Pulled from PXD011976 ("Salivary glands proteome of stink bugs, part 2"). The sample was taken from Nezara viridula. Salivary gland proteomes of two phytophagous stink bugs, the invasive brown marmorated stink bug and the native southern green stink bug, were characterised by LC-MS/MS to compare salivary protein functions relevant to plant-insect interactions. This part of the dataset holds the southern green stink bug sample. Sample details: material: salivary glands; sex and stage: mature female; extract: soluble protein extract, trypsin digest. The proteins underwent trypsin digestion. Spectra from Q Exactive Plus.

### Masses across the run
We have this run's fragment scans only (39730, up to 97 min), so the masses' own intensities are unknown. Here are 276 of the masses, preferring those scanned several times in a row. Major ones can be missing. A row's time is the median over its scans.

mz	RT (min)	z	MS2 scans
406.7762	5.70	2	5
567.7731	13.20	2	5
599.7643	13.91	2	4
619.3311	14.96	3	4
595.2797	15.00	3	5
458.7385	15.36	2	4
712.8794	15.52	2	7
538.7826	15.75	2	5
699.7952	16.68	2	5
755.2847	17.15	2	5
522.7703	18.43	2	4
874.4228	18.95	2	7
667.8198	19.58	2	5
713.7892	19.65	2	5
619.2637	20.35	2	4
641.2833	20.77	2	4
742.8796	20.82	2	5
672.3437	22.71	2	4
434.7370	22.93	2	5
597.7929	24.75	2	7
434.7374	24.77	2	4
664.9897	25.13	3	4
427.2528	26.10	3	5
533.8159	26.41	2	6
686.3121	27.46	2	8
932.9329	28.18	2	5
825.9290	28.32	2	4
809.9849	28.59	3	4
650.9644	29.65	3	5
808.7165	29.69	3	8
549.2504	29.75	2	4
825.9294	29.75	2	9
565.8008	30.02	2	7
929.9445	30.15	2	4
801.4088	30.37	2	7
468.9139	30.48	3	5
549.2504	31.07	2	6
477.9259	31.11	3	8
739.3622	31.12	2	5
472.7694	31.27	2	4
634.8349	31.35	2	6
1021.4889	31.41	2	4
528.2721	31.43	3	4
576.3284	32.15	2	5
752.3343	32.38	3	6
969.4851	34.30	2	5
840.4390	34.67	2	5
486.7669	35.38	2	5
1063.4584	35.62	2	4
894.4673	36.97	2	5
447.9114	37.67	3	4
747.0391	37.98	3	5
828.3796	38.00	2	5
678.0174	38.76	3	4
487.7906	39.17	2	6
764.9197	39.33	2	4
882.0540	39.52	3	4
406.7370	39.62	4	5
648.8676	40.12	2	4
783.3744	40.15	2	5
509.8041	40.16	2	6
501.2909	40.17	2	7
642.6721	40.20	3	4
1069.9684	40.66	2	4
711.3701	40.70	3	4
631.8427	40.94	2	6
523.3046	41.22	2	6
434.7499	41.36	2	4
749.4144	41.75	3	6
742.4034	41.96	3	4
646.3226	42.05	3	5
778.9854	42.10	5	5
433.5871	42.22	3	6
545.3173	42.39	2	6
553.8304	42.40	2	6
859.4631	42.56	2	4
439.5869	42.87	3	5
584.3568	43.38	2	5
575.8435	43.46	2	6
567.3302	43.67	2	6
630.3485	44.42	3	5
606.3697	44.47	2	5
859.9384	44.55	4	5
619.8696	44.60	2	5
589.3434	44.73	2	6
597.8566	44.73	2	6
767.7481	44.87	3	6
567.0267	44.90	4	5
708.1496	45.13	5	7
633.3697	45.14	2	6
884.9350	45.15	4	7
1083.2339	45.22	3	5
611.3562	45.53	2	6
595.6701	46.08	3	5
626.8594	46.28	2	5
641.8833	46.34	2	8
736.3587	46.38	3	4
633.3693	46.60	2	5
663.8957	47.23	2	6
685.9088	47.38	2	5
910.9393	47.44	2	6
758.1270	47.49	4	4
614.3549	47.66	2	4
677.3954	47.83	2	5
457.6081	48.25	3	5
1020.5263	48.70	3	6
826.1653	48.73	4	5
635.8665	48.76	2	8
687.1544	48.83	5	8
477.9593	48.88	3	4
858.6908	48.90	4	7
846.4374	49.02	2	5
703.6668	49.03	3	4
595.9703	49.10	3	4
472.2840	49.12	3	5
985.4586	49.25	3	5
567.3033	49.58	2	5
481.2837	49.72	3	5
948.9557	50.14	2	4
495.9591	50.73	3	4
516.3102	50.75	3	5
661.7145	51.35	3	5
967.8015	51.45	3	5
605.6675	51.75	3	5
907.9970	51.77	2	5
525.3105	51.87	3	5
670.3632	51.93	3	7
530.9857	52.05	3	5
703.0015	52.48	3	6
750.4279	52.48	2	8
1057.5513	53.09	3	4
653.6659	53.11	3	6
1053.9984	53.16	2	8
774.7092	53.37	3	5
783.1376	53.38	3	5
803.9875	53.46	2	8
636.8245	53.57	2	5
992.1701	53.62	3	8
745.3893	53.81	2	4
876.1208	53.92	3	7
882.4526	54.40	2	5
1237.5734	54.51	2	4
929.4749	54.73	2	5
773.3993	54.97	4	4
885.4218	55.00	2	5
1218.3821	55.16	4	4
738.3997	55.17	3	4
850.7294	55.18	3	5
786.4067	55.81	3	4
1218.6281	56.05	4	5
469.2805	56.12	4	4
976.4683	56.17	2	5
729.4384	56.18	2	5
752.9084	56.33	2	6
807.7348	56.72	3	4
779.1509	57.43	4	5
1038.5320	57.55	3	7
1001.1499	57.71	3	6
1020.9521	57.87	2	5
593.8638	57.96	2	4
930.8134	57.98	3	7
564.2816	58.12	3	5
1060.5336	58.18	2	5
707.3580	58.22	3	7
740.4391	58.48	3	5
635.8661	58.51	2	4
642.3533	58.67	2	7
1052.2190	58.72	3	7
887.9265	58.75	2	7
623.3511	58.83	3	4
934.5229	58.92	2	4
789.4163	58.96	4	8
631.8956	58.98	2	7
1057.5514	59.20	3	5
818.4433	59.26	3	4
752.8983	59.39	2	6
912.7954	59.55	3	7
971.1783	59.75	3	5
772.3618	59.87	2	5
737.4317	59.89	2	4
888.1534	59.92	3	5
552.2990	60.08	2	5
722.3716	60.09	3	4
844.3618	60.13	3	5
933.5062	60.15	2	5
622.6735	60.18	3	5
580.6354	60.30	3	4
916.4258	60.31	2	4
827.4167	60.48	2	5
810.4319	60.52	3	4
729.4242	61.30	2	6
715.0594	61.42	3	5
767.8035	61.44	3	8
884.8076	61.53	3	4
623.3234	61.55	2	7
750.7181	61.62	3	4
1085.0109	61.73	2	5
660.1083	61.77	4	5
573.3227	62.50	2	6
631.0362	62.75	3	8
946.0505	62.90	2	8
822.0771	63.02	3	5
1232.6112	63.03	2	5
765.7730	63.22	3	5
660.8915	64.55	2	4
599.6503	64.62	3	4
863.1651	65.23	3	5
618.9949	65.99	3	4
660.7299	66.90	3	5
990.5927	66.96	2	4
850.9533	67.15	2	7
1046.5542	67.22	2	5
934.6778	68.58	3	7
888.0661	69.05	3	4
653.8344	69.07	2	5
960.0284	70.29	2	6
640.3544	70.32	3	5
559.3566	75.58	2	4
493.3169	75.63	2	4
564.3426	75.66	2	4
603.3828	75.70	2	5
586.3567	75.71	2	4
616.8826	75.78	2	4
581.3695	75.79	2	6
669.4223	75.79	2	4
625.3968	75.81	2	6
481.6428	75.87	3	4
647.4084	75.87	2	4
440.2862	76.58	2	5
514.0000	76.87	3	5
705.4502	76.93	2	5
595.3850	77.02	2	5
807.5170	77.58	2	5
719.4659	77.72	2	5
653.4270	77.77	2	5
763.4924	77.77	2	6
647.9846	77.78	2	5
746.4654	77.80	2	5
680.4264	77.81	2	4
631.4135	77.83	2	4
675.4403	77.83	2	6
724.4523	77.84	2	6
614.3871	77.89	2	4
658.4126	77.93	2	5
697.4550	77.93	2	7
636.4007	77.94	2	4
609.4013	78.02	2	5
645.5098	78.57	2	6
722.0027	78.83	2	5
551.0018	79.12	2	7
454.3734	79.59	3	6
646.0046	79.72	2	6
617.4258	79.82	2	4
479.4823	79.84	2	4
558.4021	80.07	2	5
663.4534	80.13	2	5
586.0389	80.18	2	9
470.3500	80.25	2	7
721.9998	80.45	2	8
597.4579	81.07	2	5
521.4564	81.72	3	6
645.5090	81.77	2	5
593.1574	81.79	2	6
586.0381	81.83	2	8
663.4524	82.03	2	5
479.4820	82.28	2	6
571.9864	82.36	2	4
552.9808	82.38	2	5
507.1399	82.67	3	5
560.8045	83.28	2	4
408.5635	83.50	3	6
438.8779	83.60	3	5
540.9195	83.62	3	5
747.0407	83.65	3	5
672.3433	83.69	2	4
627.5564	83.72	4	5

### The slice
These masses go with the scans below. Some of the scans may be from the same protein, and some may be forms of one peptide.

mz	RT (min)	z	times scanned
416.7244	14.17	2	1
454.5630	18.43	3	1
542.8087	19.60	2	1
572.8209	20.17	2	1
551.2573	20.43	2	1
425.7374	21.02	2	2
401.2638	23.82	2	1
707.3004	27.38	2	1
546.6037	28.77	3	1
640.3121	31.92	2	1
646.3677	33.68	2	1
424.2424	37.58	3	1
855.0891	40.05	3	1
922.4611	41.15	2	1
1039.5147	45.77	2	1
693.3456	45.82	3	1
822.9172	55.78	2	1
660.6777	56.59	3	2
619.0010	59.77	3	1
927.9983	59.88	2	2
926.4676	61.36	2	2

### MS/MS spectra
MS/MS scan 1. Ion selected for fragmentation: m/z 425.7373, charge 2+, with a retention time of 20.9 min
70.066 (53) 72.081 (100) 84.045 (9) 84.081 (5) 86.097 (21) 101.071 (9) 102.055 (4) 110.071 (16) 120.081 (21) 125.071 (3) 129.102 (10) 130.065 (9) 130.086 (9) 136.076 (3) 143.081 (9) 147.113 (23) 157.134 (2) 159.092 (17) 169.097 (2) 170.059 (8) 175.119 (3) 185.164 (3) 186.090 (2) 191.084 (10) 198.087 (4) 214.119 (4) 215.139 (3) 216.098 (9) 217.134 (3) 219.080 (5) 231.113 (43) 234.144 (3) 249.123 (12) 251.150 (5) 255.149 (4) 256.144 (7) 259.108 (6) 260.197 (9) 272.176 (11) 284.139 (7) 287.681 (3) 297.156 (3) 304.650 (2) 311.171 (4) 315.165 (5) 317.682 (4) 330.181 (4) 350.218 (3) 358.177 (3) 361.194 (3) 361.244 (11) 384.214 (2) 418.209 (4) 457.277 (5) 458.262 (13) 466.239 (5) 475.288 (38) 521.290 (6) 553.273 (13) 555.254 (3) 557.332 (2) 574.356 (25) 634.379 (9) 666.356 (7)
Peak annotations: 147.113 -> y1 +K, 260.197 -> y2 +I, 361.244 -> y3 +T, 475.288 -> y4 +N, 574.356 -> y5 +V, 287.681 -> y5(2+), 129.102 -> y1-H2O, 130.086 -> y1-NH3, 457.277 -> y4-H2O, 458.262 -> y4-NH3, 557.332 -> y5-NH3, 259.108 -> b2-H2O, 358.177 -> b3-H2O, 102.055 -> a1, 249.123 -> a2, 198.087 -> int. NT-H2O, 214.119 -> int. VN, 215.139 -> int. TI, 216.098 -> int. NT, 297.156 -> int. VNT-H2O, 315.165 -> int. VNT, 72.081 -> V immonium, 84.045 -> E-H2O immonium, 84.081 -> K-NH3 immonium, 86.097 -> L/I immonium, 120.081 -> F immonium
Potential peptides:
* EFVNTIK (prob. 90%)
Protein: T-complex protein 1 subunit theta (NEZAVI_LOCUS10842, A0A9P0MSR5)

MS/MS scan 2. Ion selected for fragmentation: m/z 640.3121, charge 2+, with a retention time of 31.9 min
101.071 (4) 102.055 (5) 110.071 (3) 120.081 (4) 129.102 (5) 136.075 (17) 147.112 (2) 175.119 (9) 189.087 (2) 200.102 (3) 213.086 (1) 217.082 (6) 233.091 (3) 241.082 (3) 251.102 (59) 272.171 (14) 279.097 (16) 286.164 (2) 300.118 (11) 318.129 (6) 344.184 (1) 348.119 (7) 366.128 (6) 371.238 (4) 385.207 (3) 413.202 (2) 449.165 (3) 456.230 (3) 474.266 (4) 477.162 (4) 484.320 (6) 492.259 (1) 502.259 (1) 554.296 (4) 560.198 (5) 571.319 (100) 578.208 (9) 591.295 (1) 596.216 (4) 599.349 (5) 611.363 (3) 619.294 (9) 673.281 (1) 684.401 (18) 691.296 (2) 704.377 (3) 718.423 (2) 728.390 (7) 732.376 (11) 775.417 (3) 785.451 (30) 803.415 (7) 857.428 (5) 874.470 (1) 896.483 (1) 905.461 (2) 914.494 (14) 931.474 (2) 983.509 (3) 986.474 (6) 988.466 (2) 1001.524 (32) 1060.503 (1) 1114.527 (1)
Peak annotations: 175.119 -> y1 +R, 474.266 -> y4 +GLE, 571.319 -> y5 +P, 286.164 -> y5(2+), 684.401 -> y6 +I, 785.451 -> y7 +T, 914.494 -> y8 +E, 1001.524 -> y9 +S, 279.097 -> b2 +DY, 366.128 -> b3 +S, 596.216 -> b5 +ET, 554.296 -> y5-NH3, 896.483 -> y8-H2O, 983.509 -> y9-H2O, 492.259 -> y9-H2O(2+), 348.119 -> b3-H2O, 477.162 -> b4-H2O, 578.208 -> b5-H2O, 691.296 -> b6-H2O, 251.102 -> a2, 189.087 -> int. SE-CO, 217.082 -> int. SE, 300.118 -> int. SET-H2O, 318.129 -> int. SET, 344.184 -> int. ETI, 102.055 -> E immonium, 136.075 -> Y immonium
Potential peptides:
* DYSETIPGLER (prob. 99%)
Protein: T-complex protein 1 subunit theta (NEZAVI_LOCUS10842, A0A9P0MSR5)

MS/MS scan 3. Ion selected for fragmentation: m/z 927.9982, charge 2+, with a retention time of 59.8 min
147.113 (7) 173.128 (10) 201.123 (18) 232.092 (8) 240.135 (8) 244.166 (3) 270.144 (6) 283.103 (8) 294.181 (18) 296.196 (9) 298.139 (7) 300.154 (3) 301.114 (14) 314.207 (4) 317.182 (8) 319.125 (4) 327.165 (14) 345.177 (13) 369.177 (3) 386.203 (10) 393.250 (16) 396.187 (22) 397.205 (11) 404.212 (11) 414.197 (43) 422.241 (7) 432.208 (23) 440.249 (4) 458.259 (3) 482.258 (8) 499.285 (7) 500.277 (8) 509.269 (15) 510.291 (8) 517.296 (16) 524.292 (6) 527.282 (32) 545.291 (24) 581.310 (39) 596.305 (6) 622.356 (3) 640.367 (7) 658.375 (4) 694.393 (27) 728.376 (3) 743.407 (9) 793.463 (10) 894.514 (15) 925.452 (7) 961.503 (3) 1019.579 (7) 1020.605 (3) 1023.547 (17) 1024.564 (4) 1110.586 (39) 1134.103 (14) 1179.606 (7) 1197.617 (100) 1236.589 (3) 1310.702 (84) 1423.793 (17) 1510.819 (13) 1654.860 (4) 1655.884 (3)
Peak annotations: 147.113 -> y1 +K, 294.181 -> y2 +F, 393.250 -> y3 +V, 524.292 -> y4 +M, 581.310 -> y5 +G, 694.393 -> y6 +L, 793.463 -> y7 +V, 894.514 -> y8 +T, 1023.547 -> y9 +E, 1110.586 -> y10 +S, 1197.617 -> y11 +S, 1310.702 -> y12 +L, 1423.793 -> y13 +I, 1510.819 -> y14 +S, 1654.860 -> y16 +GS, 201.123 -> b2 +IS, 345.177 -> b4 +GS, 432.208 -> b5 +S, 545.291 -> b6 +I, 658.375 -> b7 +L, 1179.606 -> y11-H2O, 240.135 -> b3-H2O, 327.165 -> b4-H2O, 414.197 -> b5-H2O, 527.282 -> b6-H2O, 640.367 -> b7-H2O, 173.128 -> a2, 317.182 -> a4, 404.212 -> a5, 517.296 -> a6, 232.092 -> int. SGS, 296.196 -> int. SIL-H2O, 314.207 -> int. SIL, 319.125 -> int. SGSS
Potential peptides:
* ISGSSILSSETVLGMVFK (prob. 99%)
Protein: T-complex protein 1 subunit theta (NEZAVI_LOCUS10842, A0A9P0MSR5)

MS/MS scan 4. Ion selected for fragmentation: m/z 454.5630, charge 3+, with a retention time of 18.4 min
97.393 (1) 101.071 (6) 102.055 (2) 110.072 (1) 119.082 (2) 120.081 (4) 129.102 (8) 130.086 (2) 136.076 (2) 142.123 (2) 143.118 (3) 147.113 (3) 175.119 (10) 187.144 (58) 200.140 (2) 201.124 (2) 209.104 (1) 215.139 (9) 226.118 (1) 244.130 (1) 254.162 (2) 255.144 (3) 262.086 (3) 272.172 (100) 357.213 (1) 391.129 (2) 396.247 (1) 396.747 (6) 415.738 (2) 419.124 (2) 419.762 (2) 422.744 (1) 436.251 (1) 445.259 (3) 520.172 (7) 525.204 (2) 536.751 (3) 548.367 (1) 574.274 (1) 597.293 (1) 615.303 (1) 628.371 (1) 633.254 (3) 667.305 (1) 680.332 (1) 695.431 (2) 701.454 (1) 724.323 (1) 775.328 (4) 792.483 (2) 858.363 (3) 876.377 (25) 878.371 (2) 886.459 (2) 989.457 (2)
Peak annotations: 175.119 -> y1 +R, 272.172 -> y2 +P, 628.371 -> y5 +IKD, 886.459 -> y7 +EE, 574.274 -> y9(2+) +TC[+57.0215], 215.139 -> b2 +TL, 254.162 -> y2-H2O, 255.144 -> y2-NH3, 536.751 -> b9-H2O(2+), 187.144 -> a2, 244.130 -> int. KD, 262.086 -> int. TC[+57.0215], 357.213 -> int. IKD, 391.129 -> int. TC[+57.0215]E, 419.124 -> int. C[+57.0215]EE, 520.172 -> int. TC[+57.0215]EE, 102.055 -> E immonium
Potential peptides:
* TLTC[+57.0215]EEIKDPR (prob. 99%)
Protein: T-complex protein 1 subunit theta (NEZAVI_LOCUS10842, A0A9P0MSR5)

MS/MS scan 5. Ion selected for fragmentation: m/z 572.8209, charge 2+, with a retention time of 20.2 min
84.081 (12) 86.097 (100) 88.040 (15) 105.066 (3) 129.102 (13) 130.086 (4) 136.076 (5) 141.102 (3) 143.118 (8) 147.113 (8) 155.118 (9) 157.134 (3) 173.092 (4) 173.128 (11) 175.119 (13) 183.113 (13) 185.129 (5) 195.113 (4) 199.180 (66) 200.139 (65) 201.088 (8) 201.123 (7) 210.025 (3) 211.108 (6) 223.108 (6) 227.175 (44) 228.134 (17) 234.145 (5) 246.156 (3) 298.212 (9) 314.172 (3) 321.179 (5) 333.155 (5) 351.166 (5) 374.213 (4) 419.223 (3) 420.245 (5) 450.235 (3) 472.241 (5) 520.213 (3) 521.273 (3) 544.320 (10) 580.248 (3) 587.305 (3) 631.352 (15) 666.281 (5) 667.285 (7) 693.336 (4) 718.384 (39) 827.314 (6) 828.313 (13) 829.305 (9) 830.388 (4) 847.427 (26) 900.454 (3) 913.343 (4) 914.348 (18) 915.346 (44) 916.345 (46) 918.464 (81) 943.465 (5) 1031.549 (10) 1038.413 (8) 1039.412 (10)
Peak annotations: 175.119 -> y1 +R, 246.156 -> y2 +A, 374.213 -> y3 +Q, 544.320 -> y5 +GL, 631.352 -> y6 +S, 718.384 -> y7 +S, 847.427 -> y8 +E, 918.464 -> y9 +A, 1031.549 -> y10 +L, 227.175 -> b2 +IL, 298.212 -> b3 +A, 900.454 -> y9-H2O, 199.180 -> a2, 157.134 -> int. LA-CO, 173.092 -> int. AE-CO, 185.129 -> int. LA, 201.088 -> int. AE, 314.172 -> int. LAE, 86.097 -> L/I immonium
Potential peptides:
* ILAESSGLQAR (prob. 99%)
Protein: T-complex protein 1 subunit theta (NEZAVI_LOCUS10842, A0A9P0MSR5)

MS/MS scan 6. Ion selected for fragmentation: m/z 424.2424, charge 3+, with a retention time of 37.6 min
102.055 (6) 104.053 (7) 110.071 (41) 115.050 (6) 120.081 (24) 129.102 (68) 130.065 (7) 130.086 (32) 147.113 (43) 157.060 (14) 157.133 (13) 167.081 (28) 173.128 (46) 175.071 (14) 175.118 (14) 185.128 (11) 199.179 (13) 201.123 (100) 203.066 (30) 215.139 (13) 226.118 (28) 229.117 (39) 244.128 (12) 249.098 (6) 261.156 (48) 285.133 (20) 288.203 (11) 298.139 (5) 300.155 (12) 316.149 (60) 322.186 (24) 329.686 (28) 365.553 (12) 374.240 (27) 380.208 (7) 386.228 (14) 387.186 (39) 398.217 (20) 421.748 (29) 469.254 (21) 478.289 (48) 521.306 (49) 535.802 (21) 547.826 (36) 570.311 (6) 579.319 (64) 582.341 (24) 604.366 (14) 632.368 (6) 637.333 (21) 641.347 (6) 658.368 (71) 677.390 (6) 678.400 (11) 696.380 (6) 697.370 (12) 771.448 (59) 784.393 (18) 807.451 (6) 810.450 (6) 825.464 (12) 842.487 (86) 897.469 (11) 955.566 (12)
Peak annotations: 147.113 -> y1 +K, 261.156 -> y2 +N, 374.240 -> y3 +L, 521.306 -> y4 +F, 658.368 -> y5 +H, 329.686 -> y5(2+), 771.448 -> y6 +L, 386.228 -> y6(2+), 842.487 -> y7 +A, 421.748 -> y7(2+), 955.566 -> y8 +I, 478.289 -> y8(2+), 535.802 -> y9(2+) +D, 579.319 -> y10(2+) +S, 201.123 -> b2 +IS, 316.149 -> b3 +D, 129.102 -> y1-H2O, 130.086 -> y1-NH3, 244.128 -> y2-NH3, 641.347 -> y5-NH3, 825.464 -> y7-NH3, 570.311 -> y10-H2O(2+), 298.139 -> b3-H2O, 173.128 -> a2, 157.133 -> int. IA-CO, 175.071 -> int. SD-CO, 185.128 -> int. IA, 203.066 -> int. SD, 229.117 -> int. DI, 285.133 -> int. HF, 300.155 -> int. DIA, 322.186 -> int. ALH, 387.186 -> int. SDIA, 398.217 -> int. LHF, 469.254 -> int. ALHF, 110.071 -> H immonium, 120.081 -> F immonium
Potential peptides:
* ISDIALHFLNK (prob. 99%)
Protein: T-complex protein 1 subunit theta (NEZAVI_LOCUS10842, A0A9P0MSR5)

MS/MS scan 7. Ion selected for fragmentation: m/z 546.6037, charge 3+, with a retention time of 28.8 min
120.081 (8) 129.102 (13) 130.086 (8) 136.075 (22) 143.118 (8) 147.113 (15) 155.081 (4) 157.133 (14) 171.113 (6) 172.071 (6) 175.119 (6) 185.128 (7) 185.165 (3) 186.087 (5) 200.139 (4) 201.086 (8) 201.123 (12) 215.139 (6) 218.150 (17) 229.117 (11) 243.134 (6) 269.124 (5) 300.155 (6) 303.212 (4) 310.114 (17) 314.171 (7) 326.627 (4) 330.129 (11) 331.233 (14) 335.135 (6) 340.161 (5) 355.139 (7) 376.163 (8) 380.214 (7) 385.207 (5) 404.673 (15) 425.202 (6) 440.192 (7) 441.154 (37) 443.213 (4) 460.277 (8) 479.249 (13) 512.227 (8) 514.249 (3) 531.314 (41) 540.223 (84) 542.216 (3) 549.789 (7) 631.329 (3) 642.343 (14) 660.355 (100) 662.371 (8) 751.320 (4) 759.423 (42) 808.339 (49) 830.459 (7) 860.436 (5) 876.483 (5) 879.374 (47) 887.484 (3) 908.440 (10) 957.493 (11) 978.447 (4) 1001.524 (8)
Peak annotations: 147.113 -> y1 +K, 218.150 -> y2 +A, 331.233 -> y3 +L, 460.277 -> y4 +E, 531.314 -> y5 +A, 660.355 -> y6 +E, 759.423 -> y7 +V, 380.214 -> y7(2+), 830.459 -> y8 +A, 887.484 -> y9 +G, 1001.524 -> y11 +GG, 549.789 -> y12(2+) +P, 310.114 -> b3 +DGH, 441.154 -> b4 +M, 540.223 -> b5 +V, 751.320 -> b8 +PGG, 376.163 -> b8(2+), 808.339 -> b9 +G, 404.673 -> b9(2+), 879.374 -> b10 +A, 440.192 -> b10(2+), 978.447 -> b11 +V, 129.102 -> y1-H2O, 130.086 -> y1-NH3, 200.139 -> y2-H2O, 201.123 -> y2-NH3, 642.343 -> y6-H2O, 512.227 -> a5, 143.118 -> int. AV-CO, 155.081 -> int. PG, 157.133 -> int. LA-CO, 171.113 -> int. AV, 172.071 -> int. GGG, 185.128 -> int. LA, 186.087 -> int. GGA, 201.086 -> int. EA, 215.139 -> int. EL-CO, 229.117 -> int. VE, 243.134 -> int. EL, 269.124 -> int. PGGG, 300.155 -> int. AVE, 314.171 -> int. AEL, 330.129 -> int. EAE, 340.161 -> int. PGGGA, 385.207 -> int. AELA, 443.213 -> int. EAEL
Potential peptides:
* DGHMVPGGGAVEAELAK (prob. 99%)
Protein: T-complex protein 1 subunit theta (NEZAVI_LOCUS10842, A0A9P0MSR5)

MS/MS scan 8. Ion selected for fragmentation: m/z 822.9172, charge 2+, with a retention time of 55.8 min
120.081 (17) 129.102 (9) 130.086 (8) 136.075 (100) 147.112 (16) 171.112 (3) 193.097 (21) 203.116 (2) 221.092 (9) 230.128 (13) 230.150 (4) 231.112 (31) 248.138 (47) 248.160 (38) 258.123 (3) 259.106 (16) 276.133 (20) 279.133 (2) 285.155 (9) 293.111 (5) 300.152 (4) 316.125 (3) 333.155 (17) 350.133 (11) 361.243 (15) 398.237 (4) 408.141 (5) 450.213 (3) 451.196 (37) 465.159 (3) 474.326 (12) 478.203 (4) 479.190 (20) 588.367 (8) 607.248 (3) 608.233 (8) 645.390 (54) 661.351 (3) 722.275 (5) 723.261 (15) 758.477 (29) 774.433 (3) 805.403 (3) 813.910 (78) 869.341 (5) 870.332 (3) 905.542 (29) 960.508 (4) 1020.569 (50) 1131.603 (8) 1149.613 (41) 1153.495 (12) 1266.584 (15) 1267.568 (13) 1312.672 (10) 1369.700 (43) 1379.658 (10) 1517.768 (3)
Peak annotations: 147.112 -> y1 +K, 248.160 -> y2 +T, 361.243 -> y3 +I, 474.326 -> y4 +L, 588.367 -> y5 +N, 645.390 -> y6 +G, 758.477 -> y7 +L, 905.542 -> y8 +F, 1020.569 -> y9 +D, 1149.613 -> y10 +E, 1312.672 -> y11 +Y, 1369.700 -> y12 +G, 276.133 -> b2 +QF, 333.155 -> b3 +G, 129.102 -> y1-H2O, 130.086 -> y1-NH3, 230.150 -> y2-H2O, 1131.603 -> y10-H2O, 258.123 -> b2-H2O, 259.106 -> b2-NH3, 316.125 -> b3-NH3, 478.203 -> b4-H2O, 479.190 -> b4-NH3, 607.248 -> b5-H2O, 608.233 -> b5-NH3, 722.275 -> b6-H2O, 723.261 -> b6-NH3, 869.341 -> b7-H2O, 870.332 -> b7-NH3, 1153.495 -> b10-H2O, 1266.584 -> b11-H2O, 1267.568 -> b11-NH3, 1379.658 -> b12-H2O, 248.138 -> a2, 813.910 -> precursor-H2O(2+), 171.112 -> int. LG, 193.097 -> int. GY-CO, 221.092 -> int. GY, 285.155 -> int. LGN, 293.111 -> int. YE, 350.133 -> int. GYE, 398.237 -> int. LGNL, 408.141 -> int. YED, 465.159 -> int. GYED, 120.081 -> F immonium, 136.075 -> Y immonium
Potential peptides:
* QFGYEDFLGNLITK (prob. 99%)
Protein: T-complex protein 1 subunit theta (NEZAVI_LOCUS10842, A0A9P0MSR5)

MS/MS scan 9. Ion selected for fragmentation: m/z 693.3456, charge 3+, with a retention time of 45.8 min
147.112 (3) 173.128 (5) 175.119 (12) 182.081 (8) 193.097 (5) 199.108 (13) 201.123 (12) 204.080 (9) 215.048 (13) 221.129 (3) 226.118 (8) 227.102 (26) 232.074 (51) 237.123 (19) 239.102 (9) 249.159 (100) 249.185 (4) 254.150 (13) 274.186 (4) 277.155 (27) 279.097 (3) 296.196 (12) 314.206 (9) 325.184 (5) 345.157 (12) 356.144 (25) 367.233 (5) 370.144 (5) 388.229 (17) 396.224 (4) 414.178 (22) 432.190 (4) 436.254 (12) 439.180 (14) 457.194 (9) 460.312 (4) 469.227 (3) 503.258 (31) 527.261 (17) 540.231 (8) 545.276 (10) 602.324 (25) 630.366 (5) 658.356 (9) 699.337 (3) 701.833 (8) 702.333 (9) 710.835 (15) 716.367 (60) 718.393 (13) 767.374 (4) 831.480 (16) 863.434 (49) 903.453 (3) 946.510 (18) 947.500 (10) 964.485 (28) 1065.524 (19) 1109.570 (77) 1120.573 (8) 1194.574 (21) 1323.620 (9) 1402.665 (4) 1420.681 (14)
Peak annotations: 175.119 -> y1 +R, 274.186 -> y2 +V, 388.229 -> y3 +N, 503.258 -> y4 +D, 602.324 -> y5 +V, 716.367 -> y6 +N, 863.434 -> y7 +F, 964.485 -> y8 +T, 1065.524 -> y9 +T, 1194.574 -> y10 +E, 1323.620 -> y11 +E, 1420.681 -> y12 +P, 710.835 -> y12(2+), 767.374 -> y13(2+) +L, 232.074 -> b2 +AC[+57.0215], 345.157 -> b3 +I, 432.190 -> b4 +S, 545.276 -> b5 +I, 658.356 -> b6 +L, 699.337 -> y6-NH3, 1402.665 -> y12-H2O, 701.833 -> y12-H2O(2+), 702.333 -> y12-NH3(2+), 414.178 -> b4-H2O, 527.261 -> b5-H2O, 204.080 -> a2, 630.366 -> a6, 173.128 -> int. IS-CO, 199.108 -> int. PE-CO, 201.123 -> int. IS, 227.102 -> int. PE, 296.196 -> int. ISI-H2O, 314.206 -> int. ISI, 356.144 -> int. PEE, 457.194 -> int. PEET, 469.227 -> int. LPEE
Potential peptides:
* AC[+57.0215]ISILPEETTFNVDNVR (prob. 99%)
Protein: T-complex protein 1 subunit theta (NEZAVI_LOCUS10842, A0A9P0MSR5)

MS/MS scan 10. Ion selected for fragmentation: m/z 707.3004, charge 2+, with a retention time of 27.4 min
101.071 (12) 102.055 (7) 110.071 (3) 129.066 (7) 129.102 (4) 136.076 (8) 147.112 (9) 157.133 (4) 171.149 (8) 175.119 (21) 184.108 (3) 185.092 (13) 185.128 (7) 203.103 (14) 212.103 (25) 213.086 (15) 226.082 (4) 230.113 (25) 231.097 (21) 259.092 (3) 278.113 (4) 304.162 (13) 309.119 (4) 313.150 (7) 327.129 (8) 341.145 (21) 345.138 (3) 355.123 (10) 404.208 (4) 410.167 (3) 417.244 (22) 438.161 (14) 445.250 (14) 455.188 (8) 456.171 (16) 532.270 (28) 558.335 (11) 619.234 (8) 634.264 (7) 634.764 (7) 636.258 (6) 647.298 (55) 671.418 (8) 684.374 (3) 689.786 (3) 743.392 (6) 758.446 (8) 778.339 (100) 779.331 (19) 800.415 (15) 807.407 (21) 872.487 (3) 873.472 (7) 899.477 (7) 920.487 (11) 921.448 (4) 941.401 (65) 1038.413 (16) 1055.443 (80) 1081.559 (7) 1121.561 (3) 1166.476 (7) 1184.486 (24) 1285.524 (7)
Peak annotations: 175.119 -> y1 +R, 304.162 -> y2 +E, 417.244 -> y3 +I, 532.270 -> y4 +D, 647.298 -> y5 +D, 778.339 -> y6 +M, 941.401 -> y7 +Y, 1055.443 -> y8 +N, 1184.486 -> y9 +E, 1285.524 -> y10 +T, 129.066 -> b2 +GA, 230.113 -> b3 +T, 636.258 -> b6 +ENY, 1038.413 -> y8-NH3, 1166.476 -> y9-H2O, 634.264 -> y10-H2O(2+), 212.103 -> b3-H2O, 341.145 -> b4-H2O, 455.188 -> b5-H2O, 456.171 -> b5-NH3, 619.234 -> b6-NH3, 101.071 -> a2, 203.103 -> int. TE-CO, 213.086 -> int. TE-H2O, 231.097 -> int. TE, 278.113 -> int. NY, 327.129 -> int. TEN-H2O, 345.138 -> int. TEN, 102.055 -> E immonium, 136.076 -> Y immonium, 634.764 -> y10-H2O(2+)+i
Potential peptides:
* GATENYMDDIER (prob. 99%)
Protein: T-complex protein 1 subunit theta (NEZAVI_LOCUS10842, A0A9P0MSR5)
Further peaks fit a co-eluting peptide: RHEVDAVLSNQNSIIAQAR (3+), giving 445.250 -> y4, 558.335 -> y5, 671.418 -> y6, 758.446 -> y7, 807.407 -> b7, 872.487 -> y8, 920.487 -> b8, 1121.561 -> b10

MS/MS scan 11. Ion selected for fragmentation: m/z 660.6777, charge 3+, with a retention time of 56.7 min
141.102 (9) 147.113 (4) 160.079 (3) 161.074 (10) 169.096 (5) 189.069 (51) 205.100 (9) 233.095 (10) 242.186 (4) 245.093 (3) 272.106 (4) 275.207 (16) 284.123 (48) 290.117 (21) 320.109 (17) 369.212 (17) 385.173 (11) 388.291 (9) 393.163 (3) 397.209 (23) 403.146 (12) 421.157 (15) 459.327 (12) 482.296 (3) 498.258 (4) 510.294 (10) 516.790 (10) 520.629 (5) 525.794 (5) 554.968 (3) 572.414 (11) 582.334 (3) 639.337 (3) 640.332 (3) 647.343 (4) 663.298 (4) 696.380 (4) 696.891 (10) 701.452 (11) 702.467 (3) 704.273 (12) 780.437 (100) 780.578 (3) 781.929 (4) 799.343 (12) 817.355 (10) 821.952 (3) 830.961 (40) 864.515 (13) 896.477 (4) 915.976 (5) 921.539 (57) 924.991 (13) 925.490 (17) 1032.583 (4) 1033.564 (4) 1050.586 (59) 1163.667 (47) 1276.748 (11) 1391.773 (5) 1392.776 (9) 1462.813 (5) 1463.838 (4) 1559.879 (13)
Peak annotations: 147.113 -> y1 +K, 275.207 -> y2 +K, 388.291 -> y3 +L, 459.327 -> y4 +A, 572.414 -> y5 +L, 701.452 -> y6 +E, 864.515 -> y7 +Y, 921.539 -> y8 +G, 1050.586 -> y9 +E, 525.794 -> y9(2+), 1163.667 -> y10 +I, 582.334 -> y10(2+), 1276.748 -> y11 +I, 1391.773 -> y12 +D, 1462.813 -> y13 +A, 1559.879 -> y14 +P, 780.437 -> y14(2+), 830.961 -> y15(2+) +T, 896.477 -> y16(2+) +M, 924.991 -> y17(2+) +G, 189.069 -> b2 +MG, 320.109 -> b3 +M, 421.157 -> b4 +T, 704.273 -> b7 +PAD, 817.355 -> b8 +I, 1033.564 -> y9-NH3, 516.790 -> y9-H2O(2+), 821.952 -> y15-H2O(2+), 915.976 -> y17-H2O(2+), 403.146 -> b4-H2O, 799.343 -> b8-H2O, 161.074 -> a2, 393.163 -> a4, 141.102 -> int. PA-CO, 169.096 -> int. PA, 205.100 -> int. MT-CO, 233.095 -> int. MT, 242.186 -> int. LK, 272.106 -> int. GMT-H2O, 284.123 -> int. PAD, 290.117 -> int. GMT, 385.173 -> int. TPAD, 397.209 -> int. PADI, 510.294 -> int. PADII, 639.337 -> int. PADIIE, 925.490 -> y17(2+)+i
Potential peptides:
* MGMTPADIIEGYELALKK (prob. 99%)
Protein: T-complex protein 1 subunit theta (NEZAVI_LOCUS10842, A0A9P0MSR5)

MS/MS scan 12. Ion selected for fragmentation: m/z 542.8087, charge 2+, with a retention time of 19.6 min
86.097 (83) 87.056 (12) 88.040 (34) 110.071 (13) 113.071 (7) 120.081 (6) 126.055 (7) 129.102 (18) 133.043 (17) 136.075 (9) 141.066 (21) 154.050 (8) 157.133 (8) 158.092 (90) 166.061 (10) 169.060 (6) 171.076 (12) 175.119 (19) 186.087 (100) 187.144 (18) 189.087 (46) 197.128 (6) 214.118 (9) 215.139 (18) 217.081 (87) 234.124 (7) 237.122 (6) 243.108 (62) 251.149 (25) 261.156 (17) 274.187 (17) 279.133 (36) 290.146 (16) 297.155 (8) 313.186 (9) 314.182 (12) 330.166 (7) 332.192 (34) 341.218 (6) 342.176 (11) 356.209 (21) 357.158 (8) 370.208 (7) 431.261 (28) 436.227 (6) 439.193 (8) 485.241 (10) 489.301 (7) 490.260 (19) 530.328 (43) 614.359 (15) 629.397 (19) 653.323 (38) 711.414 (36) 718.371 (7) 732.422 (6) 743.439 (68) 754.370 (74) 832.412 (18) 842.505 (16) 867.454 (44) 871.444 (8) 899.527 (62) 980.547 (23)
Peak annotations: 261.156 -> y3 +GGK, 332.192 -> y4 +A, 431.261 -> y5 +V, 530.328 -> y6 +V, 629.397 -> y7 +V, 743.439 -> y8 +N, 842.505 -> y9 +V, 899.527 -> y10 +G, 186.087 -> b2 +NA, 243.108 -> b3 +G, 342.176 -> b4 +V, 129.102 -> y1-H2O, 314.182 -> y4-H2O, 169.060 -> b2-NH3, 439.193 -> b5-NH3, 87.056 -> a1, 158.092 -> a2, 313.186 -> int. VNV, 370.208 -> int. GVNV
Potential peptides:
* NAGVNVVVAGGK (prob. 99%)
Protein: T-complex protein 1 subunit theta (NEZAVI_LOCUS10842, A0A9P0MSR5)

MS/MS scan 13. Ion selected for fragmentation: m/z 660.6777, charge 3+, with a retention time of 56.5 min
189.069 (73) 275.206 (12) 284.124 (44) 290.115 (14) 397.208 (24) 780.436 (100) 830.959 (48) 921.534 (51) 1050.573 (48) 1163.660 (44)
The same precursor as scan 11 and at about the same time. Shared peaks include scan 11's b2, y2, y8, y9, y10, y14(2+) and y15(2+).
Peak annotations: 275.206 -> y2 +KK, 921.534 -> y8, 1050.573 -> y9 +E, 1163.660 -> y10 +I, 780.436 -> y14(2+), 830.959 -> y15(2+) +T, 189.069 -> b2 +MG, 284.124 -> int. PAD, 290.115 -> int. GMT, 397.208 -> int. PADI
Potential peptides:
* MGMTPADIIEGYELALKK (prob. 90%)
Protein: T-complex protein 1 subunit theta (NEZAVI_LOCUS10842, A0A9P0MSR5)

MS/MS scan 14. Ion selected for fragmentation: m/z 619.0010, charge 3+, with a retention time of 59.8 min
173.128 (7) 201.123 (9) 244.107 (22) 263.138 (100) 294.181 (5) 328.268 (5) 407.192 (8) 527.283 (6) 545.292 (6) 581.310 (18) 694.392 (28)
The same neutral mass as scan 3, in a different charge state and at about the same time. Recurring here: scan 3's b2, b6, y2, y5 and y6.
Peak annotations: 294.181 -> y2 +FK, 581.310 -> y5 +GMV, 694.392 -> y6 +L, 201.123 -> b2 +IS, 545.292 -> b6, 527.283 -> b6-H2O, 173.128 -> a2
Potential peptides:
* ISGSSILSSETVLGMVFK (prob. 90%)
Protein: T-complex protein 1 subunit theta (NEZAVI_LOCUS10842, A0A9P0MSR5)

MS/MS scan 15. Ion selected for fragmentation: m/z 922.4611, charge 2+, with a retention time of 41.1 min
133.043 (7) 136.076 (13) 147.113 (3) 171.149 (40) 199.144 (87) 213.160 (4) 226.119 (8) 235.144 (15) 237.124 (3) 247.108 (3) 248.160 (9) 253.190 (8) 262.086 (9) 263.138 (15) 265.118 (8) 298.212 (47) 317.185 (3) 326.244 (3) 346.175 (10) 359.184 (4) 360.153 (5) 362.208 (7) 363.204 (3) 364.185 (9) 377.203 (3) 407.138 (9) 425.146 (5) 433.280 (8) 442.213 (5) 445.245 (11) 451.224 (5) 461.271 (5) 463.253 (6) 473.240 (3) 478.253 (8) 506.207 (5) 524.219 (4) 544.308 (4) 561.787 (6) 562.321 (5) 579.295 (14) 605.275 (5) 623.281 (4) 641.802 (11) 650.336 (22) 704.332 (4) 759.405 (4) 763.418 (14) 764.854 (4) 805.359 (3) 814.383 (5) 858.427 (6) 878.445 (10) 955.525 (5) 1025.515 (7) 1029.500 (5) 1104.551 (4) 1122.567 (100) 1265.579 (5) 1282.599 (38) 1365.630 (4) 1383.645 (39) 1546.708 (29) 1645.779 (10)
Peak annotations: 147.113 -> y1 +K, 248.160 -> y2 +T, 377.203 -> y3 +E, 478.253 -> y4 +T, 579.295 -> y5 +T, 650.336 -> y6 +A, 763.418 -> y7 +I, 878.445 -> y8 +D, 1025.515 -> y9 +F, 1122.567 -> y10 +P, 561.787 -> y10(2+), 1282.599 -> y11 +C[+57.0215], 641.802 -> y11(2+), 1383.645 -> y12 +T, 1546.708 -> y13 +Y, 1645.779 -> y14 +V, 199.144 -> b2 +VV, 298.212 -> b3 +V, 461.271 -> b4 +Y, 562.321 -> b5 +T, 1104.551 -> y10-H2O, 1265.579 -> y11-NH3, 1365.630 -> y12-H2O, 764.854 -> y13-H2O(2+), 814.383 -> y14-H2O(2+), 544.308 -> b5-H2O, 171.149 -> a2, 433.280 -> a4, 235.144 -> int. VY-CO, 237.124 -> int. YT-CO, 247.108 -> int. YT-H2O, 262.086 -> int. TC[+57.0215], 263.138 -> int. VY, 265.118 -> int. YT, 346.175 -> int. VYT-H2O, 360.153 -> int. PFD, 362.208 -> int. VVY, 364.185 -> int. VYT, 407.138 -> int. YTC[+57.0215]-H2O, 425.146 -> int. YTC[+57.0215], 463.253 -> int. VVYT, 473.240 -> int. PFDI, 506.207 -> int. TC[+57.0215]PF, 524.219 -> int. VYTC[+57.0215], 133.043 -> C(cam) immonium, 136.076 -> Y immonium
Potential peptides:
* VVVYTC[+57.0215]PFDIATTETK (prob. 99%)
Protein: T-complex protein 1 subunit theta (NEZAVI_LOCUS10842, A0A9P0MSR5)

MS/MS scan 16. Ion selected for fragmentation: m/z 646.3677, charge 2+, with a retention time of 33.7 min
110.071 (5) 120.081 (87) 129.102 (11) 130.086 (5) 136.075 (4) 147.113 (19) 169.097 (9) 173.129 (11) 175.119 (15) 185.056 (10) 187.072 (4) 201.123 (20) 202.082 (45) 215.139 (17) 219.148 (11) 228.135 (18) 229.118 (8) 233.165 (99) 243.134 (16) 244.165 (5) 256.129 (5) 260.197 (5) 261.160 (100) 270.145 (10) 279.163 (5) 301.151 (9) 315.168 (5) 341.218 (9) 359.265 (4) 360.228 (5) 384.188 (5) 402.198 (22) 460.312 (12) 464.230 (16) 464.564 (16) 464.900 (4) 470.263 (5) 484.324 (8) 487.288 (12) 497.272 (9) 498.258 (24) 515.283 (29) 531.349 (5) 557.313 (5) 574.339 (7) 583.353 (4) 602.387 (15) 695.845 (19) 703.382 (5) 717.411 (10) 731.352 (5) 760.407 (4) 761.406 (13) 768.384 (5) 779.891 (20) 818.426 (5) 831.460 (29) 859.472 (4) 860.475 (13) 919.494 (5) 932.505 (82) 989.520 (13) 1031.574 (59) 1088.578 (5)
Peak annotations: 147.113 -> y1 +K, 359.265 -> y3 +IV, 460.312 -> y4 +T, 531.349 -> y5 +A, 602.387 -> y6 +A, 717.411 -> y7 +D, 831.460 -> y8 +N, 932.505 -> y9 +T, 1031.574 -> y10 +V, 261.160 -> b2 +LF, 360.228 -> b3 +V, 129.102 -> y1-H2O, 130.086 -> y1-NH3, 557.313 -> b5-H2O, 233.165 -> a2, 173.129 -> int. VT-CO, 187.072 -> int. DA, 201.123 -> int. VT, 215.139 -> int. TI, 315.168 -> int. VTN, 120.081 -> F immonium
Potential peptides:
* LFVTNDAATIVK (prob. 99%)
Protein: T-complex protein 1 subunit theta (NEZAVI_LOCUS10842, A0A9P0MSR5)

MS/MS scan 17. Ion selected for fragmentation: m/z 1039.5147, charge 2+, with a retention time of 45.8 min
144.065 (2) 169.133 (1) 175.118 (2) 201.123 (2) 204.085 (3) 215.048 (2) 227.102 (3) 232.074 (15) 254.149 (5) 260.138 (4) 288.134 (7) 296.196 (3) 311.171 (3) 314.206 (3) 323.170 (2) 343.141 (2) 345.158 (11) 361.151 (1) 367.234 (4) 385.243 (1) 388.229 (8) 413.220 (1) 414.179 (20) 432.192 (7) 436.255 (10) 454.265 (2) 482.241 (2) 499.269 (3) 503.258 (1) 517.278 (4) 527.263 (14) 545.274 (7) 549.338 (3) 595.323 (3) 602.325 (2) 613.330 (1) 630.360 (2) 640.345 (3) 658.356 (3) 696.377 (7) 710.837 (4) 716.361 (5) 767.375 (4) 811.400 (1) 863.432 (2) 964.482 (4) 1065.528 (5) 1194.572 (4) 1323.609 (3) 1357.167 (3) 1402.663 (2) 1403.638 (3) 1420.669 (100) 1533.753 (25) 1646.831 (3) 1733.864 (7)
The same neutral mass as scan 9, at another charge and at about the same time. The peaks in common include that scan's y7, y8, y9, y10, y11, y12, y12(2+) and y13(2+).
Peak annotations: 175.118 -> y1 +R, 388.229 -> y3 +NV, 503.258 -> y4 +D, 602.325 -> y5 +V, 716.361 -> y6 +N, 863.432 -> y7 +F, 964.482 -> y8 +T, 1065.528 -> y9 +T, 1194.572 -> y10 +E, 1323.609 -> y11 +E, 1420.669 -> y12 +P, 710.837 -> y12(2+), 1533.753 -> y13 +L, 767.375 -> y13(2+), 1646.831 -> y14 +I, 1733.864 -> y15 +S, 232.074 -> b2 +AC[+57.0215], 345.158 -> b3 +I, 432.192 -> b4 +S, 545.274 -> b5 +I, 658.356 -> b6 +L, 1402.663 -> y12-H2O, 1403.638 -> y12-NH3, 414.179 -> b4-H2O, 527.263 -> b5-H2O, 640.345 -> b6-H2O, 517.278 -> a5, 630.360 -> a6, 201.123 -> int. IS, 227.102 -> int. PE, 296.196 -> int. ISI-H2O, 314.206 -> int. ISI, 343.141 -> int. C[+57.0215]IS-H2O, 361.151 -> int. C[+57.0215]IS
Potential peptides:
* AC[+57.0215]ISILPEETTFNVDNVR (prob. 99%)
Protein: T-complex protein 1 subunit theta (NEZAVI_LOCUS10842, A0A9P0MSR5)

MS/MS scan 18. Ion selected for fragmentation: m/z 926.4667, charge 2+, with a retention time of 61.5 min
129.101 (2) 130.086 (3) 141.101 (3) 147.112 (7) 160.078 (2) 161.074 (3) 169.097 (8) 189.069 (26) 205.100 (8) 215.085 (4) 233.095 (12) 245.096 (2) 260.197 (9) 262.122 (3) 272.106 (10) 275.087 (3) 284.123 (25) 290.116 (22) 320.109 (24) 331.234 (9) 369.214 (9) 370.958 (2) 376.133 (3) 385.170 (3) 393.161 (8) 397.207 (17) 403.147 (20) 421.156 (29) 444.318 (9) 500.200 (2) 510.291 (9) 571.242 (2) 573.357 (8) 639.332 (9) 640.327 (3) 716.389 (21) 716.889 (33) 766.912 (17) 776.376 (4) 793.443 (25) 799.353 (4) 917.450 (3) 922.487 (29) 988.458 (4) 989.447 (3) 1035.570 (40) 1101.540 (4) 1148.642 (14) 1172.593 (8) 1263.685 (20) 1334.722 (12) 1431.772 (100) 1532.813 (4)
Relative to scan 11, the neutral mass is about 128.09 Da lighter. Shared peaks include scan 11's b2, b3, b4 and y1. Shifted by that mass: that scan's y3 to 260.197 (y2 here), y4 to 331.234 (y3 here), y5 to 444.318 (y4 here), y6 to 573.357 (y5 here), y8 to 793.443 (y7 here).
Peak annotations: 147.112 -> y1 +K, 260.197 -> y2 +L, 331.234 -> y3 +A, 444.318 -> y4 +L, 573.357 -> y5 +E, 793.443 -> y7 +GY, 922.487 -> y8 +E, 1035.570 -> y9 +I, 1263.685 -> y11 +DI, 1334.722 -> y12 +A, 1431.772 -> y13 +P, 716.389 -> y13(2+), 1532.813 -> y14 +T, 766.912 -> y14(2+), 189.069 -> b2 +MG, 320.109 -> b3 +M, 421.156 -> b4 +T, 129.101 -> y1-H2O, 130.086 -> y1-NH3, 403.147 -> b4-H2O, 500.200 -> b5-H2O, 799.353 -> b8-H2O, 161.074 -> a2, 393.161 -> a4, 917.450 -> precursor-H2O(2+), 141.101 -> int. PA-CO, 169.097 -> int. PA, 205.100 -> int. MT-CO, 215.085 -> int. MT-H2O, 233.095 -> int. MT, 272.106 -> int. GMT-H2O, 284.123 -> int. PAD, 290.116 -> int. GMT, 385.170 -> int. TPAD, 397.207 -> int. PADI, 510.291 -> int. PADII, 639.332 -> int. PADIIE, 716.889 -> y13(2+)+i
Potential peptides:
* MGMTPADIIEGYELALK (prob. 99%)
Protein: T-complex protein 1 subunit theta (NEZAVI_LOCUS10842, A0A9P0MSR5)

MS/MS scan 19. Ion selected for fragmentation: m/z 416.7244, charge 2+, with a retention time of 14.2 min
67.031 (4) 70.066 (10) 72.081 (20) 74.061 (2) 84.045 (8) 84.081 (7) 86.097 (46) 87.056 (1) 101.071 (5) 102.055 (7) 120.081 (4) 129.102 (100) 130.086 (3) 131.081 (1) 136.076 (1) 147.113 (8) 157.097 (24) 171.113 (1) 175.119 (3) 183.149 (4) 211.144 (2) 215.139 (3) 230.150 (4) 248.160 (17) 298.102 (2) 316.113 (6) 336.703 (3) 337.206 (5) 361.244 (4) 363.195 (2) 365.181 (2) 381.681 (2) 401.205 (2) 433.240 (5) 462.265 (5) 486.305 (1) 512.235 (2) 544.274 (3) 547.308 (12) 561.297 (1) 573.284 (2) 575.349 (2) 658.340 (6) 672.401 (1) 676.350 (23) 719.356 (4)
Peak annotations: 147.113 -> y1 +K, 248.160 -> y2 +T, 361.244 -> y3 +I, 547.308 -> y5 +GE, 676.350 -> y6 +E, 157.097 -> b2 +GV, 130.086 -> y1-NH3, 230.150 -> y2-H2O, 658.340 -> y6-H2O, 129.102 -> a2, 215.139 -> int. IT, 298.102 -> int. EGE-H2O, 316.113 -> int. EGE, 401.205 -> int. GEIT, 72.081 -> V immonium, 74.061 -> T immonium, 84.045 -> E-H2O immonium, 84.081 -> K-NH3 immonium, 86.097 -> L/I immonium, 102.055 -> E immonium
Potential peptides:
* GVEGEITK (prob. 99%)
Protein: T-complex protein 1 subunit theta (NEZAVI_LOCUS10842, A0A9P0MSR5)

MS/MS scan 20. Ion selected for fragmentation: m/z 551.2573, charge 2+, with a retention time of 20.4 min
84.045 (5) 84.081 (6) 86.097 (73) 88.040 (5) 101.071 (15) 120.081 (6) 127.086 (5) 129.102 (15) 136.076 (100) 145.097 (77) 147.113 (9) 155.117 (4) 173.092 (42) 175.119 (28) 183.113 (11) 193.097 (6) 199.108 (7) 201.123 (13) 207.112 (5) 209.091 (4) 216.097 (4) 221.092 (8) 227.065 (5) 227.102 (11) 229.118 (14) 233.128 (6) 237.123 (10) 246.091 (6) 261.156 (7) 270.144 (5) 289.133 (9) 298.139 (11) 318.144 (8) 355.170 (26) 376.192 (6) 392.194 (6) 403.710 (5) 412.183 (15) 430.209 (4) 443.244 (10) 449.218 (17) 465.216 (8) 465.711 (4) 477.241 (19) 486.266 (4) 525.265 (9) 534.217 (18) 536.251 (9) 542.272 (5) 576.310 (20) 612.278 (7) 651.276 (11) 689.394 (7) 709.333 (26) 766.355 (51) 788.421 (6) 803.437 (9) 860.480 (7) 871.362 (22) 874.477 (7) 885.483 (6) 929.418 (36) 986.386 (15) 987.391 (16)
Peak annotations: 147.113 -> y1 +K, 261.156 -> y2 +N, 392.194 -> y3 +M, 449.218 -> y4 +G, 612.278 -> y5 +Y, 709.333 -> y6 +P, 355.170 -> y6(2+), 766.355 -> y7 +G, 929.418 -> y8 +Y, 465.216 -> y8(2+), 173.092 -> b2 +TA, 129.102 -> y1-H2O, 318.144 -> b3-H2O, 145.097 -> a2, 193.097 -> int. YG-CO, 221.092 -> int. YG, 246.091 -> int. MN, 84.081 -> K-NH3 immonium, 136.076 -> Y immonium
Potential peptides:
* TAYGPYGMNK (prob. 99%)
Protein: T-complex protein 1 subunit theta (NEZAVI_LOCUS10842, A0A9P0MSR5)

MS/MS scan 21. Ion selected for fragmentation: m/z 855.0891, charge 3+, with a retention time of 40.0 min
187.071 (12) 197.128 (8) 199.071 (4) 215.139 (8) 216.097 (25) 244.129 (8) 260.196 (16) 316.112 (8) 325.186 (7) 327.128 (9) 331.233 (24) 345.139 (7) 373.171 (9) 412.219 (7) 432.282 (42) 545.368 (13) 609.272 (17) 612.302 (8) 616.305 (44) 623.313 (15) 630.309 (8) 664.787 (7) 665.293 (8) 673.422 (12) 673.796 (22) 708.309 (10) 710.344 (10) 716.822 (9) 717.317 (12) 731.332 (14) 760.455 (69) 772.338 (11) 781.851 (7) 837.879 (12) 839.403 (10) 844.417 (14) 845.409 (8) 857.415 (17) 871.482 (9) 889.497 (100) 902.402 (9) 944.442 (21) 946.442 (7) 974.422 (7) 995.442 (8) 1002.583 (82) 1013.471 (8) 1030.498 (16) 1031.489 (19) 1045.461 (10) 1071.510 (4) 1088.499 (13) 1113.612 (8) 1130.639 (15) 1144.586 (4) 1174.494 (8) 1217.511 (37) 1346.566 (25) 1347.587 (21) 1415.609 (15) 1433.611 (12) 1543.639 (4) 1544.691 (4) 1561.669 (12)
Peak annotations: 260.196 -> y2 +IK, 331.233 -> y3 +A, 432.282 -> y4 +T, 545.368 -> y5 +I, 673.422 -> y6 +Q, 760.455 -> y7 +S, 889.497 -> y8 +E, 1002.583 -> y9 +L, 1130.639 -> y10 +Q, 244.129 -> b3 +TAA, 373.171 -> b4 +E, 623.313 -> b6 +LH, 710.344 -> b7 +S, 857.415 -> b8 +F, 944.442 -> b9 +S, 1088.499 -> b11 +SG, 609.272 -> b12(2+) +E, 673.796 -> b13(2+) +E, 1433.611 -> b14 +S, 717.317 -> b14(2+), 1561.669 -> b15 +Q, 837.879 -> b16(2+) +L, 902.402 -> b17(2+) +E, 871.482 -> y8-H2O, 1113.612 -> y10-NH3, 845.409 -> y16-NH3(2+), 1030.498 -> y19-H2O(2+), 839.403 -> b8-H2O, 1013.471 -> b10-H2O, 664.787 -> b13-H2O(2+), 1415.609 -> b14-H2O, 708.309 -> b14-H2O(2+), 772.338 -> b15-H2O(2+), 187.071 -> int. GE, 197.128 -> int. IT-H2O, 215.139 -> int. IT, 216.097 -> int. SQ, 316.112 -> int. GEE, 327.128 -> int. ESQ-H2O, 345.139 -> int. ESQ, 665.293 -> b13-H2O(2+)+i
Potential peptides:
* TAAELHSFSSGEESQLESQITAIK (prob. 99%)
Protein: T-complex protein 1 subunit theta (NEZAVI_LOCUS10842, A0A9P0MSR5)

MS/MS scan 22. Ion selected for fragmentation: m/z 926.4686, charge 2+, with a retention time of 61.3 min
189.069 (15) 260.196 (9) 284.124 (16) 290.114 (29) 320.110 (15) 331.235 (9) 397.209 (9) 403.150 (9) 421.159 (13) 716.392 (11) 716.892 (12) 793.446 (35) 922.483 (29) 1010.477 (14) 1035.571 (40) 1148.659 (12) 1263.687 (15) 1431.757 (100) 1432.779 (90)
Same precursor as scan 18 and at about the same time. Recurring here: scan 18's y2, y3, y7, y8, y9, y11, y13 and y13(2+).
Peak annotations: 260.196 -> y2 +LK, 331.235 -> y3 +A, 793.446 -> y7, 922.483 -> y8 +E, 1035.571 -> y9 +I, 1148.659 -> y10 +I, 1263.687 -> y11 +D, 1431.757 -> y13 +PA, 716.392 -> y13(2+), 189.069 -> b2 +MG, 320.110 -> b3 +M, 421.159 -> b4 +T, 403.150 -> b4-H2O, 284.124 -> int. PAD, 397.209 -> int. PADI, 716.892 -> y13(2+)+i
Potential peptides:
* MGMTPADIIEGYELALK (prob. 99%)
Protein: T-complex protein 1 subunit theta (NEZAVI_LOCUS10842, A0A9P0MSR5)

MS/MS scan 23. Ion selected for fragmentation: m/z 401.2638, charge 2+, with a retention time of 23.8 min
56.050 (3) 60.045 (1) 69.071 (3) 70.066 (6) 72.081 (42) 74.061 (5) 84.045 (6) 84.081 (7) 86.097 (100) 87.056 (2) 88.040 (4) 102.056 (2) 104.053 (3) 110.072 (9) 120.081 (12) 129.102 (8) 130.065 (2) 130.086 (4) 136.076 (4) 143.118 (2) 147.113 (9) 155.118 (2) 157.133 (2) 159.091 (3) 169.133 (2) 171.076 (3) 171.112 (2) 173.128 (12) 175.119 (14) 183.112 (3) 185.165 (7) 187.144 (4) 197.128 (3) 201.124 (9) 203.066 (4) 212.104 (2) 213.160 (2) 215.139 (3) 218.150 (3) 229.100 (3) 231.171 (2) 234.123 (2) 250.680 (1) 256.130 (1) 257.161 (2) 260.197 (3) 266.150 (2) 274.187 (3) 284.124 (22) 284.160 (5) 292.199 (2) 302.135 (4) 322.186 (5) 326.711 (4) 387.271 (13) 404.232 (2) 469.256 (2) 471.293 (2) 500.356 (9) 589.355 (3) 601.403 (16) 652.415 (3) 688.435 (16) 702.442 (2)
Peak annotations: 175.119 -> y1 +R, 274.187 -> y2 +V, 387.271 -> y3 +I, 500.356 -> y4 +I, 250.680 -> y4(2+), 601.403 -> y5 +T, 688.435 -> y6 +S, 201.124 -> b2 +IS, 257.161 -> y2-NH3, 292.199 -> y5-H2O(2+), 183.112 -> b2-H2O, 284.160 -> b3-H2O, 173.128 -> a2, 185.165 -> int. IV-CO, 187.144 -> int. TI-CO, 197.128 -> int. TI-H2O, 213.160 -> int. IV, 215.139 -> int. TI, 60.045 -> S immonium, 72.081 -> V immonium, 74.061 -> T immonium, 86.097 -> L/I immonium
Potential peptides:
* ISTIIVR (prob. 98%)
Protein: T-complex protein 1 subunit theta (NEZAVI_LOCUS10842, A0A9P0MSR5)

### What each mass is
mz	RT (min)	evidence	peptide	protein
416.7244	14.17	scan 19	GVEGEITK	T-complex protein 1 subunit theta (A0A9P0MSR5)
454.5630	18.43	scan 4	TLTC[+57.0215]EEIKDPR	T-complex protein 1 subunit theta (A0A9P0MSR5)
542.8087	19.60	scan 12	NAGVNVVVAGGK	T-complex protein 1 subunit theta (A0A9P0MSR5)
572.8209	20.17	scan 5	ILAESSGLQAR	T-complex protein 1 subunit theta (A0A9P0MSR5)
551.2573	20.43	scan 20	TAYGPYGMNK	T-complex protein 1 subunit theta (A0A9P0MSR5)
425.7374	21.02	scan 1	EFVNTIK	T-complex protein 1 subunit theta (A0A9P0MSR5)
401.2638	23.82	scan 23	ISTIIVR	T-complex protein 1 subunit theta (A0A9P0MSR5)
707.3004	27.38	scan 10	GATENYMDDIER	T-complex protein 1 subunit theta (A0A9P0MSR5)
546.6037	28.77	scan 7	DGHMVPGGGAVEAELAK	T-complex protein 1 subunit theta (A0A9P0MSR5)
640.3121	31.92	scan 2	DYSETIPGLER	T-complex protein 1 subunit theta (A0A9P0MSR5)
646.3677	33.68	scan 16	LFVTNDAATIVK	T-complex protein 1 subunit theta (A0A9P0MSR5)
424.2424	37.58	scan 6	ISDIALHFLNK	T-complex protein 1 subunit theta (A0A9P0MSR5)
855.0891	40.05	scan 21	TAAELHSFSSGEESQLESQITAIK	T-complex protein 1 subunit theta (A0A9P0MSR5)
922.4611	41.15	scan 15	VVVYTC[+57.0215]PFDIATTETK	T-complex protein 1 subunit theta (A0A9P0MSR5)
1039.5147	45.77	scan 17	AC[+57.0215]ISILPEETTFNVDNVR	T-complex protein 1 subunit theta (A0A9P0MSR5)
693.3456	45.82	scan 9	AC[+57.0215]ISILPEETTFNVDNVR	T-complex protein 1 subunit theta (A0A9P0MSR5)
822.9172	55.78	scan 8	QFGYEDFLGNLITK	T-complex protein 1 subunit theta (A0A9P0MSR5)
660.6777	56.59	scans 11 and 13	MGMTPADIIEGYELALKK	T-complex protein 1 subunit theta (A0A9P0MSR5)
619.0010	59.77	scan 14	ISGSSILSSETVLGMVFK	T-complex protein 1 subunit theta (A0A9P0MSR5)
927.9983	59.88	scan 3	ISGSSILSSETVLGMVFK	T-complex protein 1 subunit theta (A0A9P0MSR5)
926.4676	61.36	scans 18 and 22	MGMTPADIIEGYELALK	T-complex protein 1 subunit theta (A0A9P0MSR5)

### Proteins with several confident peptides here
- Scans 1, 2, 3, 4, 5, 6, 7, 8, 9, 10, 11, 12, 13, 14, 15, 16, 17, 18, 19, 20, 21, 22 and 23: 19 peptides of T-complex protein 1 subunit theta (NEZAVI_LOCUS10842, A0A9P0MSR5). These scans cover residues 38-54, 63-74, 121-138, 145-155, 172-203, 207-224, 226-233, 239-254, 261-307, 372-390, 405-421, 425-435 and 451-461 of its 546 residues.